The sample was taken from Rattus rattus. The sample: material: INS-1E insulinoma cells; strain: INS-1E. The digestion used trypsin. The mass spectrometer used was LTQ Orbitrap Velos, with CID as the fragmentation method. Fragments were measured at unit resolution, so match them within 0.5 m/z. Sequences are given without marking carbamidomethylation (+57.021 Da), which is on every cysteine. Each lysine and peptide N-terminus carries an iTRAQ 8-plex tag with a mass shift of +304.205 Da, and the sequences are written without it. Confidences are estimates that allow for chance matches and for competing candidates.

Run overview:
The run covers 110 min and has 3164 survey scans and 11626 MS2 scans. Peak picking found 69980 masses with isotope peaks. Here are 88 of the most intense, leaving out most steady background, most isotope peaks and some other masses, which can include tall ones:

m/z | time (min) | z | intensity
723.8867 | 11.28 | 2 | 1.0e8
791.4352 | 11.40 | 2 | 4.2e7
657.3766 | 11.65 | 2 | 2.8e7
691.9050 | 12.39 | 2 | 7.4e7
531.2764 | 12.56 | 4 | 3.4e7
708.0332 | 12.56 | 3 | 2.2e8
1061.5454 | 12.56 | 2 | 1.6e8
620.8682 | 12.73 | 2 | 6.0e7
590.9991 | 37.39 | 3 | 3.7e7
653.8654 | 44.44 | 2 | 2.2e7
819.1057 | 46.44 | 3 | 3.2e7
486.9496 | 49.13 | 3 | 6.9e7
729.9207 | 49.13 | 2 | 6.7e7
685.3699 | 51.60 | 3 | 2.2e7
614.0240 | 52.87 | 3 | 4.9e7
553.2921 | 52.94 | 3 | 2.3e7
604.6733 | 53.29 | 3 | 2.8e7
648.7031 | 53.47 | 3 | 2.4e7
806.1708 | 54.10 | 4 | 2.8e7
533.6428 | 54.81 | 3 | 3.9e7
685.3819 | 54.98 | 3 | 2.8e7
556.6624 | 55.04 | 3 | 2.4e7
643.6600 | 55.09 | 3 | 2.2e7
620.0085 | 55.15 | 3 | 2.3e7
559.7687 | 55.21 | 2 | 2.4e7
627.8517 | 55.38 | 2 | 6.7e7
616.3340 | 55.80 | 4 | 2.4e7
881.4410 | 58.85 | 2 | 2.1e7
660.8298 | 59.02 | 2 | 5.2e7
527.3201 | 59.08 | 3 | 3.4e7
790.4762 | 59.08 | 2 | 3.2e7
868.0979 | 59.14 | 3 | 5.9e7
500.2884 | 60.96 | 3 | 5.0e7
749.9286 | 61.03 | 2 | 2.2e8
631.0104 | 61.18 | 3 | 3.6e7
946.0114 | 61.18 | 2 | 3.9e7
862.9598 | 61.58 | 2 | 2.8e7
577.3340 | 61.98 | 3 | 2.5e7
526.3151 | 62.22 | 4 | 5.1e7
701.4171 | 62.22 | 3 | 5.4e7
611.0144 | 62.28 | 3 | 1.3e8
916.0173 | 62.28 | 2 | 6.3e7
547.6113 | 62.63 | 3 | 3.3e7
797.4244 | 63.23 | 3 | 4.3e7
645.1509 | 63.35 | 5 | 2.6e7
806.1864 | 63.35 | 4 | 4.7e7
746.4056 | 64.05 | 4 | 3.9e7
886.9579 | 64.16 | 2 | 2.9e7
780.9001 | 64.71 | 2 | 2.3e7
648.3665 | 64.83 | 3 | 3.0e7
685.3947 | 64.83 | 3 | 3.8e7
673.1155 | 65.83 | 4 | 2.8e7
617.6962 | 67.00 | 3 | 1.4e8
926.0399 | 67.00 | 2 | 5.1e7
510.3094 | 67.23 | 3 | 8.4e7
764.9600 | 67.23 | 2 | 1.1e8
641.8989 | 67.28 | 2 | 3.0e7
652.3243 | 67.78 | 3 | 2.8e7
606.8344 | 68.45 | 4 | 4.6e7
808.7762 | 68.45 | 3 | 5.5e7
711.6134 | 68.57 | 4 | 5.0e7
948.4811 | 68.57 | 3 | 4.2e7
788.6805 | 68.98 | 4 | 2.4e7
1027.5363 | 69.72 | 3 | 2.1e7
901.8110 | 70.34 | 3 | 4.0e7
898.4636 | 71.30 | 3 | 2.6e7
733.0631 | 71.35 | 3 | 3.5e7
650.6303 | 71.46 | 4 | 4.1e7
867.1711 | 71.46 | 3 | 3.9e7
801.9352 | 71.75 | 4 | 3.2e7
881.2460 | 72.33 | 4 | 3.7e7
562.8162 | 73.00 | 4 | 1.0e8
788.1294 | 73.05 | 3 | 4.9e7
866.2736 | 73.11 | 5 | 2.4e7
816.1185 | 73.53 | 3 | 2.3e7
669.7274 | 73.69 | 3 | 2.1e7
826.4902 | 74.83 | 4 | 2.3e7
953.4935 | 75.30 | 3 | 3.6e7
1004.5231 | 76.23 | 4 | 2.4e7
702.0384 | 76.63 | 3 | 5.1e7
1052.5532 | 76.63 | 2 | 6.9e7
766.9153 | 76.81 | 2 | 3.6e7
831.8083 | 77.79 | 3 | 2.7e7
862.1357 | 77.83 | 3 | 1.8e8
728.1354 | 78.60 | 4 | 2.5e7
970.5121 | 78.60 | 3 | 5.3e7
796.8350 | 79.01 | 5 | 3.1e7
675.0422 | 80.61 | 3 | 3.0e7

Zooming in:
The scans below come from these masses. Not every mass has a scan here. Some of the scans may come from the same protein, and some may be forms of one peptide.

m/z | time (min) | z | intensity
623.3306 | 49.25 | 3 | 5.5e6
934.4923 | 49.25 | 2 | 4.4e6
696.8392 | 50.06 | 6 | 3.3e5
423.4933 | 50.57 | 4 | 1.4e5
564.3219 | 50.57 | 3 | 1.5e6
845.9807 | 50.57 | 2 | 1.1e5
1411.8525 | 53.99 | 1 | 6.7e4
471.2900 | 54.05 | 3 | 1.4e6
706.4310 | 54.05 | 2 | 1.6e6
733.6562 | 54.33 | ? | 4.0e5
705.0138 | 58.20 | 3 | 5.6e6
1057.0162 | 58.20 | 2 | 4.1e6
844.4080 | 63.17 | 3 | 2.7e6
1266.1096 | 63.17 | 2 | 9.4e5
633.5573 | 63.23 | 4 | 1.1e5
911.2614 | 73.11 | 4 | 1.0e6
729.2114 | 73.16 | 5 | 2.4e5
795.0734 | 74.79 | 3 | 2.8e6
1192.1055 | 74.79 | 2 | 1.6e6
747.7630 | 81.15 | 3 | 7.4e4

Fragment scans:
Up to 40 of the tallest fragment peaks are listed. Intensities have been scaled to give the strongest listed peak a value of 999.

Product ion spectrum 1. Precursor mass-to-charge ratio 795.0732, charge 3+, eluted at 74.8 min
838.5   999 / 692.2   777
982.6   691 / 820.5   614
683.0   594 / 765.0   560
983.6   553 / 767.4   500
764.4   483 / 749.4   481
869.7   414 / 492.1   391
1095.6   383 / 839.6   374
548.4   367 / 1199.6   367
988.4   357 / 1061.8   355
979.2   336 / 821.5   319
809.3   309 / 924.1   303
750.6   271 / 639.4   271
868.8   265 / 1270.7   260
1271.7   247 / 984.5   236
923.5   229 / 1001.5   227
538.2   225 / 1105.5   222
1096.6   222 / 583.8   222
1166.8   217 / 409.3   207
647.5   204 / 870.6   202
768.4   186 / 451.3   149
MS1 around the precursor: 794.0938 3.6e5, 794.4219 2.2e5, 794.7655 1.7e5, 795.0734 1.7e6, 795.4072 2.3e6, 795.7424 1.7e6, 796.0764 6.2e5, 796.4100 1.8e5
First choice: TVSYNILADTYAQTEFSR
Estimated probability: 99%
Source protein: 2',5'-phosphodiesterase 12 (Pde12, Q6AXQ5, Rattus norvegicus)
Matched peaks: 409.3 = y(3), 538.2 = y(4), 639.4 = y(5), 767.4 = y(6), 838.5 = y(7), 1001.5 = y(8), 982.6 = b(6), 1095.6 = b(7), 1166.8 = b(8), 692.2 = b(10)++, 809.3 = b(12)++, 923.5 = b(14)++, 988.4 = b(15)++, 1061.8 = b(16)++, 1105.5 = b(17)++, 1270.7 = y(11)-H2O, 683.0 = b(10)-H2O++, 979.2 = b(15)-H2O++, 768.4 = y(6) isotope, 839.6 = y(7) isotope, 983.6 = b(6) isotope, 1096.6 = b(7) isotope, 1271.7 = y(11)-H2O isotope

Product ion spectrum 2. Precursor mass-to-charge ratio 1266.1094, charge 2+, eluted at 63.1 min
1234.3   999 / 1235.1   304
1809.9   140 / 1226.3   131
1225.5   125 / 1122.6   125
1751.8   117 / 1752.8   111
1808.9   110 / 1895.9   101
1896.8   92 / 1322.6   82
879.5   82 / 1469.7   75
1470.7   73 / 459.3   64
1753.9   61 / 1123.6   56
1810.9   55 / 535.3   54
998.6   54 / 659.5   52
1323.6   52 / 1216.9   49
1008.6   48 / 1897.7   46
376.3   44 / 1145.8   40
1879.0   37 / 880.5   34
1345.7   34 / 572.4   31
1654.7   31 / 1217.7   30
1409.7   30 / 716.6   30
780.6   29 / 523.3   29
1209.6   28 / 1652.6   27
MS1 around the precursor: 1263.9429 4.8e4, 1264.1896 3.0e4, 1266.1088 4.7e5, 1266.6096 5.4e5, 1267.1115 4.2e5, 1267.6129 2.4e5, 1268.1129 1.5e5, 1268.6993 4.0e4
First choice: AM(ox)LSGPGQFAENETNEVNFR
Estimated probability: 99%
Source protein: Elongin-C (Eloc, P83941, Rattus norvegicus)
Matched peaks: 535.3 = y(4), 879.5 = y(7), 1008.6 = y(8), 1122.6 = y(9), 1322.6 = y(11), 1469.7 = y(12), 1654.7 = y(14), 1751.8 = y(15), 1808.9 = y(16), 1895.9 = y(17), 376.3 = b(1), 523.3 = b(2), 780.6 = b(5), 1209.6 = b(9), 1409.7 = b(11), 1753.9 = b(14), 1879.0 = y(17)-NH3, 880.5 = y(7) isotope, 1123.6 = y(9) isotope, 1323.6 = y(11) isotope, 1470.7 = y(12) isotope, 1752.8 = y(15) isotope, 1809.9 = y(16) isotope, 1896.8 = y(17) isotope

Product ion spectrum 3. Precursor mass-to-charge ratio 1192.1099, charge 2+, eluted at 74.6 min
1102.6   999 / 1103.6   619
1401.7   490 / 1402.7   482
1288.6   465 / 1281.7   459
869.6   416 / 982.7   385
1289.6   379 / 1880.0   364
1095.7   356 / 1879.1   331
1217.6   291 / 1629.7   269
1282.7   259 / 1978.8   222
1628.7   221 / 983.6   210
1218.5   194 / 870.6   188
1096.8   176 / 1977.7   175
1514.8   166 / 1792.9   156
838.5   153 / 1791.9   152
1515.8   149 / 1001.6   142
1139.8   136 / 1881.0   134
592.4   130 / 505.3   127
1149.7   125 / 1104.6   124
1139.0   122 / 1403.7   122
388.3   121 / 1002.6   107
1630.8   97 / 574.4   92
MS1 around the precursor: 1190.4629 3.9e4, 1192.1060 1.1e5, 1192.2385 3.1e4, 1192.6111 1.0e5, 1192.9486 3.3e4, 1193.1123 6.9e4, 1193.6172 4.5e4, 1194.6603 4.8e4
The same neutral mass as scan 1, in a different charge state and at about the same time. Shared peaks include that scan's b(6), b(7), y(7) and y(8).
First choice: TVSYNILADTYAQTEFSR
Estimated probability: 99%
Source protein: 2',5'-phosphodiesterase 12 (Pde12, Q6AXQ5, Rattus norvegicus)
Matched peaks: 838.5 = y(7), 1001.6 = y(8), 1102.6 = y(9), 1217.6 = y(10), 1288.6 = y(11), 1401.7 = y(12), 1514.8 = y(13), 1628.7 = y(14), 1791.9 = y(15), 1879.1 = y(16), 505.3 = b(2), 592.4 = b(3), 869.6 = b(5), 982.7 = b(6), 1095.7 = b(7), 1281.7 = b(9), 574.4 = b(3)-H2O, 1149.7 = b(8)-NH3, 870.6 = b(5) isotope, 983.6 = b(6) isotope, 1002.6 = y(8) isotope, 1096.8 = b(7) isotope, 1103.6 = y(9) isotope, 1218.5 = y(10) isotope, 1282.7 = b(9) isotope, 1289.6 = y(11) isotope, 1402.7 = y(12) isotope, 1515.8 = y(13) isotope, 1629.7 = y(14) isotope, 1792.9 = y(15) isotope, 1880.0 = y(16) isotope

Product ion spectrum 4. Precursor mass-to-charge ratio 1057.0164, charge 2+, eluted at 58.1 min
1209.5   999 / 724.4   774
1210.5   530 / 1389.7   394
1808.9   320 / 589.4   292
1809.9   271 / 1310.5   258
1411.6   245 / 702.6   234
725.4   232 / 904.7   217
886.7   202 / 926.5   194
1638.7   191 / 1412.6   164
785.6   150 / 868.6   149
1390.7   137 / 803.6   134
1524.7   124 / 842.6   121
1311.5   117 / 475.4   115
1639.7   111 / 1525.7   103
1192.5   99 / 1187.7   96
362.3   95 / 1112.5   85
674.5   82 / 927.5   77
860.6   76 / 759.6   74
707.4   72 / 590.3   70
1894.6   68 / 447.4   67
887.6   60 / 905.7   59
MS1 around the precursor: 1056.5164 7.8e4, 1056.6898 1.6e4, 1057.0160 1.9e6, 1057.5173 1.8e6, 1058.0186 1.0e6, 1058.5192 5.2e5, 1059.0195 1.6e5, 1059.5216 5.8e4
First choice: GLNLTTPGESDGFCANR
Estimated probability: 99%
Source protein: Coronin-7 (Coro7, O35828, Rattus norvegicus)
Matched peaks: 724.4 = y(6), 926.5 = y(8), 1112.5 = y(10), 1209.5 = y(11), 1310.5 = y(12), 1411.6 = y(13), 1524.7 = y(14), 1638.7 = y(15), 362.3 = b(1), 475.4 = b(2), 589.4 = b(3), 702.6 = b(4), 803.6 = b(5), 904.7 = b(6), 1187.7 = b(9), 1389.7 = b(11), 707.4 = y(6)-NH3, 1192.5 = y(11)-NH3, 785.6 = b(5)-H2O, 886.7 = b(6)-H2O, 447.4 = a(2), 674.5 = a(4), 590.3 = b(3) isotope, 725.4 = y(6) isotope, 905.7 = b(6) isotope, 927.5 = y(8) isotope, 1210.5 = y(11) isotope, 1311.5 = y(12) isotope, 1390.7 = b(11) isotope, 1412.6 = y(13) isotope, 1525.7 = y(14) isotope, 1639.7 = y(15) isotope

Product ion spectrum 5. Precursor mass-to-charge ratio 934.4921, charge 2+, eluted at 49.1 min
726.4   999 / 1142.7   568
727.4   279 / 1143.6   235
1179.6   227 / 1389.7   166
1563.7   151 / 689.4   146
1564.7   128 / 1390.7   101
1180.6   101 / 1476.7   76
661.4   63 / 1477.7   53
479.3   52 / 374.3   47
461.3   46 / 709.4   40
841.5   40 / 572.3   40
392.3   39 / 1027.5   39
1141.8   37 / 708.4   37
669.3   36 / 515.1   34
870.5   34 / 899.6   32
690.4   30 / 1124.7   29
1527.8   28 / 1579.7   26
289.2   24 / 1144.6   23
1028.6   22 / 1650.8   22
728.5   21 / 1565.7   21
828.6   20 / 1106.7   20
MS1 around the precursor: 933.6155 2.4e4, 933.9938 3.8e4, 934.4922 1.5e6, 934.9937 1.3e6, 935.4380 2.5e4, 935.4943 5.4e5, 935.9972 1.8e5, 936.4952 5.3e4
First choice: SSPLPLQDGPGPEGGR
Estimated probability: 99%
Source protein: Coronin-7 (Coro7, O35828, Rattus norvegicus)
Matched peaks: 289.2 = y(3), 515.1 = y(5), 572.3 = y(6), 669.3 = y(7), 726.4 = y(8), 841.5 = y(9), 1179.6 = y(12), 1389.7 = y(14), 1476.7 = y(15), 392.3 = b(1), 479.3 = b(2), 689.4 = b(4), 899.6 = b(6), 1027.5 = b(7), 1142.7 = b(8), 1579.7 = b(13), 708.4 = y(8)-H2O, 709.4 = y(8)-NH3, 461.3 = b(2)-H2O, 1124.7 = b(8)-H2O, 661.4 = a(4), 690.4 = b(4) isotope, 727.4 = y(8) isotope, 1028.6 = b(7) isotope, 1143.6 = b(8) isotope, 1180.6 = y(12) isotope, 1390.7 = y(14) isotope, 1477.7 = y(15) isotope

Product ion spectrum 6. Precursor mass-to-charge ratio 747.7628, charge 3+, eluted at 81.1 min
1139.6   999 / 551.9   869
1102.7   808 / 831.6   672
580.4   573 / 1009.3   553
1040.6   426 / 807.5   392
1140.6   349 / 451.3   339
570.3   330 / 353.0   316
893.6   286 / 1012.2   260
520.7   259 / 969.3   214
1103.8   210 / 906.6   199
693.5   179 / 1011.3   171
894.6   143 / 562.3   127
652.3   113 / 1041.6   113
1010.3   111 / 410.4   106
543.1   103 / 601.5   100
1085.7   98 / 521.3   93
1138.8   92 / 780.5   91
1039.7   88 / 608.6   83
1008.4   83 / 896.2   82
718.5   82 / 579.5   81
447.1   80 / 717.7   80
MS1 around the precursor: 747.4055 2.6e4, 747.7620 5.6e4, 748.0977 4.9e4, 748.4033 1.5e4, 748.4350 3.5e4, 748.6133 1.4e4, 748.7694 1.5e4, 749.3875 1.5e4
First choice: DSLCLFVPVVNLEK
Estimated probability: 99%
Source protein: Hypothetical LOC310781, isoform CRA_a (Atxn7l2, A6HUY7, Rattus norvegicus)
Matched peaks: 451.3 = y(1), 580.4 = y(2), 693.5 = y(3), 807.5 = y(4), 906.6 = y(5), 1102.7 = y(7), 551.9 = y(7)++, 601.5 = y(8)++, 780.5 = b(4), 893.6 = b(5), 1040.6 = b(6), 1139.6 = b(7), 570.3 = b(7)++, 717.7 = b(10)++, 831.6 = b(12)++, 896.2 = b(13)++, 1085.7 = y(7)-NH3, 543.1 = y(7)-H2O++, 894.6 = b(5) isotope, 1041.6 = b(6) isotope, 1103.8 = y(7) isotope, 1140.6 = b(7) isotope

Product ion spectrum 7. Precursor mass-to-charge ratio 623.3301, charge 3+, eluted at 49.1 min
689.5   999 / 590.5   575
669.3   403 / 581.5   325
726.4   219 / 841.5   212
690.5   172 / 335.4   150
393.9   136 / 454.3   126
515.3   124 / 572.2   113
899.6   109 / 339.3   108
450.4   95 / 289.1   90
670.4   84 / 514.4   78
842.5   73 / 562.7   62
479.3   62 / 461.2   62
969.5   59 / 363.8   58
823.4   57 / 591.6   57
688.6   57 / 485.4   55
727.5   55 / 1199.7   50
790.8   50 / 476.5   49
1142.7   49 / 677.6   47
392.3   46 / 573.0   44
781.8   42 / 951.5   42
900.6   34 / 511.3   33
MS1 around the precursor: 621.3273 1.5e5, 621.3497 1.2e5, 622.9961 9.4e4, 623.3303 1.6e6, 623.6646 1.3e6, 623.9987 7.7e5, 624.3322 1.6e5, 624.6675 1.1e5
Same neutral mass as scan 5, at another charge and at about the same time. The peaks in common include that scan's b(4), b(6), b(8), y(3), y(5), y(7), y(8) and y(9).
First choice: SSPLPLQDGPGPEGGR
Estimated probability: 99%
Source protein: Coronin-7 (Coro7, O35828, Rattus norvegicus)
Matched peaks: 289.1 = y(3), 515.3 = y(5), 669.3 = y(7), 335.4 = y(7)++, 726.4 = y(8), 363.8 = y(8)++, 841.5 = y(9), 969.5 = y(10), 485.4 = y(10)++, 590.5 = y(12)++, 392.3 = b(1), 479.3 = b(2), 689.5 = b(4), 393.9 = b(5)++, 899.6 = b(6), 450.4 = b(6)++, 1142.7 = b(8), 1199.7 = b(9), 677.6 = b(11)++, 823.4 = y(9)-H2O, 951.5 = y(10)-H2O, 581.5 = y(12)-H2O++, 461.2 = b(2)-H2O, 572.2 = y(6) or b(8)++, 670.4 = y(7) isotope, 690.5 = b(4) isotope, 727.5 = y(8) isotope, 842.5 = y(9) isotope, 900.6 = b(6) isotope

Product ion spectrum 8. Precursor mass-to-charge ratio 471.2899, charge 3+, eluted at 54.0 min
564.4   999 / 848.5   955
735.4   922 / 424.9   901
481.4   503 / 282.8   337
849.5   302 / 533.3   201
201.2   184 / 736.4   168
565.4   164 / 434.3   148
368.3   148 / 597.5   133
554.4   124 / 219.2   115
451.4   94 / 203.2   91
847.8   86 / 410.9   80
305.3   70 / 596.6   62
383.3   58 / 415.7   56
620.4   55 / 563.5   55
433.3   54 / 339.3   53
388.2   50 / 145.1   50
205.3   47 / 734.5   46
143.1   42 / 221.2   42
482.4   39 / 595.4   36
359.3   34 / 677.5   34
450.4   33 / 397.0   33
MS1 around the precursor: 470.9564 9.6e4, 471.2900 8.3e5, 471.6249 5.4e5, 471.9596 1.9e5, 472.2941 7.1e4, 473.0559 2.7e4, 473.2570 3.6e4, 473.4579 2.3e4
First choice: EVSDLIK
Estimated probability: 99%
Source protein: Nucleoporin 205 (Nup205, A0A8I5ZJ67, Rattus norvegicus)
Matched peaks: 451.4 = y(1), 564.4 = y(2), 282.8 = y(2)++, 677.5 = y(3), 339.3 = y(3)++, 397.0 = y(4)++, 434.3 = b(1), 533.3 = b(2), 620.4 = b(3), 735.4 = b(4), 368.3 = b(4)++, 848.5 = b(5), 424.9 = b(5)++, 481.4 = b(6)++, 433.3 = y(1)-H2O, 359.3 = b(4)-H2O++, 565.4 = y(2) isotope, 736.4 = b(4) isotope, 849.5 = b(5) isotope

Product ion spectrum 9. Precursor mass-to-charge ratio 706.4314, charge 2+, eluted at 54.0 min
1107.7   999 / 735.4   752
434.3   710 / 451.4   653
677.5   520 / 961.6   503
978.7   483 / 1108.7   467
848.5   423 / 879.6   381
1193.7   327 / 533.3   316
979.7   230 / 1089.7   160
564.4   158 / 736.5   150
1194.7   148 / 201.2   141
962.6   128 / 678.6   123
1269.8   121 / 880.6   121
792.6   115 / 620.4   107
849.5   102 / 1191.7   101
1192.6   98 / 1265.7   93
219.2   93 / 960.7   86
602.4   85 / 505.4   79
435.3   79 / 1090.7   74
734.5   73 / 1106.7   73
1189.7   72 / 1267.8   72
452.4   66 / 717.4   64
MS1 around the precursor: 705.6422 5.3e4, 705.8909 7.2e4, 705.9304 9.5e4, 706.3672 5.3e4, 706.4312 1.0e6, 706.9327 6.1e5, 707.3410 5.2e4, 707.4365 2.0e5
The same neutral mass as scan 8, in a different charge state and at about the same time. The peaks in common include scan 8's b(1), b(2), b(3), b(4), b(5), y(1), y(2) and y(3).
First choice: EVSDLIK
Estimated probability: 99%
Source protein: Nucleoporin 205 (Nup205, A0A8I5ZJ67, Rattus norvegicus)
Matched peaks: 451.4 = y(1), 564.4 = y(2), 677.5 = y(3), 792.6 = y(4), 879.6 = y(5), 978.7 = y(6), 434.3 = b(1), 533.3 = b(2), 620.4 = b(3), 735.4 = b(4), 848.5 = b(5), 961.6 = b(6), 960.7 = y(6)-H2O, 602.4 = b(3)-H2O, 717.4 = b(4)-H2O, 505.4 = a(2), 435.3 = b(1) isotope, 452.4 = y(1) isotope, 678.6 = y(3) isotope, 736.5 = b(4) isotope, 849.5 = b(5) isotope, 880.6 = y(5) isotope, 962.6 = b(6) isotope, 979.7 = y(6) isotope

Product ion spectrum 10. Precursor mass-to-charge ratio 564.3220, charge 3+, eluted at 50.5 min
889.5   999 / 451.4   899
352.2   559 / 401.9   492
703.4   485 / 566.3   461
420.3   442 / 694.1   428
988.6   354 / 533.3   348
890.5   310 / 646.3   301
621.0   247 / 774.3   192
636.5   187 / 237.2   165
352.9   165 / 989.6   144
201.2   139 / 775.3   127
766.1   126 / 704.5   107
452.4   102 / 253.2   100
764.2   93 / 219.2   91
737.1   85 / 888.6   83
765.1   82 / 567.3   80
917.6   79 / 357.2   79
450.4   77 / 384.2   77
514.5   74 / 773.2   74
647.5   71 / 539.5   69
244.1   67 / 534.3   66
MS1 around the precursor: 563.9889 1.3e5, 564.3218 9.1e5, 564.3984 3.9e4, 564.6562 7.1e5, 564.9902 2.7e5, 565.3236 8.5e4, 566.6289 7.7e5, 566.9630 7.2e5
First choice: DILQDVHDK
Estimated probability: 99%
Source protein: Nucleoporin 205 (Nup205, A0A8I5ZJ67, Rattus norvegicus)
Matched peaks: 451.4 = y(1), 566.3 = y(2), 703.4 = y(3), 352.2 = y(3)++, 401.9 = y(4)++, 917.6 = y(5), 636.5 = y(8)++, 420.3 = b(1), 533.3 = b(2), 646.3 = b(3), 889.5 = b(5), 988.6 = b(6), 621.0 = b(8)++, 450.4 = y(5)-H2O++, 514.5 = y(6)-H2O++, 452.4 = y(1) isotope, 534.3 = b(2) isotope, 567.3 = y(2) isotope, 647.5 = b(3) isotope, 704.5 = y(3) isotope, 890.5 = b(5) isotope, 989.6 = b(6) isotope

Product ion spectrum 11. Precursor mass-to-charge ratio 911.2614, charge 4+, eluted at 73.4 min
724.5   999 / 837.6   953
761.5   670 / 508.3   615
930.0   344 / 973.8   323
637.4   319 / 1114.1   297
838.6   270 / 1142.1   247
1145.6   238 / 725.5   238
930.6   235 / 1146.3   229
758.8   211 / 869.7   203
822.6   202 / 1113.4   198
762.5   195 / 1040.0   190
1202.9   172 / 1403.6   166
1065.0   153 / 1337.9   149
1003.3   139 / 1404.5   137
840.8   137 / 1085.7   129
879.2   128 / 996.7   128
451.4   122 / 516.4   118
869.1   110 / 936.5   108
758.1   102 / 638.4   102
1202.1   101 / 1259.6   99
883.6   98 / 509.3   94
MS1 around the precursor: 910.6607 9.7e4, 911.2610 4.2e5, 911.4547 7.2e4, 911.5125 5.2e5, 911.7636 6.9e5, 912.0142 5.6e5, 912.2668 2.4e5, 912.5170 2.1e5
First choice: GGITQPNINDSLEITKLDSSIISEGK
Estimated probability: 90%
Source protein: Cell division cycle protein 27 homolog (Cdc27, Q4V8A2, Rattus norvegicus)
Matched peaks: 451.4 = y(1), 508.3 = y(2), 637.4 = y(3), 724.5 = y(4), 837.6 = y(5), 1065.0 = y(14)++, 761.5 = b(5), 1085.7 = b(8), 758.1 = b(12)++, 822.6 = b(13)++, 879.2 = b(14)++, 930.0 = b(15)++, 1145.6 = b(16)++, 1202.1 = b(17)++, 1259.6 = b(18)++, 1403.6 = b(21)++, 1337.9 = b(20)-H2O++, 509.3 = y(2) isotope, 638.4 = y(3) isotope, 725.5 = y(4) isotope, 762.5 = b(5) isotope, 838.6 = y(5) isotope

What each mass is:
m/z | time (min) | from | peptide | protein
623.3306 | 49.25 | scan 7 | SSPLPLQDGPGPEGGR | Coro7
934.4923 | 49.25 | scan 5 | SSPLPLQDGPGPEGGR | Coro7
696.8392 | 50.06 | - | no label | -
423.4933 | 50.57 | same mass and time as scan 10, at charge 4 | DILQDVHDK | Nup205
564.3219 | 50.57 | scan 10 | DILQDVHDK | Nup205
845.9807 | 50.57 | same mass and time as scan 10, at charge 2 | DILQDVHDK | Nup205
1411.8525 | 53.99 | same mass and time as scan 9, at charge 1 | EVSDLIK | Nup205
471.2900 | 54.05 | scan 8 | EVSDLIK | Nup205
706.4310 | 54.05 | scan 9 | EVSDLIK | Nup205
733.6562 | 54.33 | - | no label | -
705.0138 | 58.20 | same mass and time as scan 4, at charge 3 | GLNLTTPGESDGFCANR | Coro7
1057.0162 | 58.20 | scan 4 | GLNLTTPGESDGFCANR | Coro7
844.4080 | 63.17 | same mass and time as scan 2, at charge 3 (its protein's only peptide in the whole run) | AM(ox)LSGPGQFAENETNEVNFR | Eloc (rests on one peptide)
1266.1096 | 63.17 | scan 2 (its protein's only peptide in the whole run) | AM(ox)LSGPGQFAENETNEVNFR | Eloc (rests on one peptide)
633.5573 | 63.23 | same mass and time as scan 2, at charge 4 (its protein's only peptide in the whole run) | AM(ox)LSGPGQFAENETNEVNFR | Eloc (rests on one peptide)
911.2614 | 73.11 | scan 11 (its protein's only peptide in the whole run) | GGITQPNINDSLEITKLDSSIISEGK | Cdc27 (rests on one peptide)
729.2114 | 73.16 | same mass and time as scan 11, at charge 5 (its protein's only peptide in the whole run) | GGITQPNINDSLEITKLDSSIISEGK | Cdc27 (rests on one peptide)
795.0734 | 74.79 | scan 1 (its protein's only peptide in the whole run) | TVSYNILADTYAQTEFSR | Pde12 (rests on one peptide)
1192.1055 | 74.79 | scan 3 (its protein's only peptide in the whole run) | TVSYNILADTYAQTEFSR | Pde12 (rests on one peptide)
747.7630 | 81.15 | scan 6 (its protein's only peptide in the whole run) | DSLCLFVPVVNLEK | Atxn7l2 (rests on one peptide)

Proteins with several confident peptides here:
- Scans 4, 5 and 7: 2 peptides of Coronin-7 (Coro7, O35828, Rattus norvegicus). These scans cover residues 489-505 and 665-680 of its 922 residues.
- Scans 8, 9 and 10: 2 peptides of Nucleoporin 205 (Nup205, A0A8I5ZJ67, Rattus norvegicus). These scans cover residues 257-263 and 1354-1362 of its 2049 residues.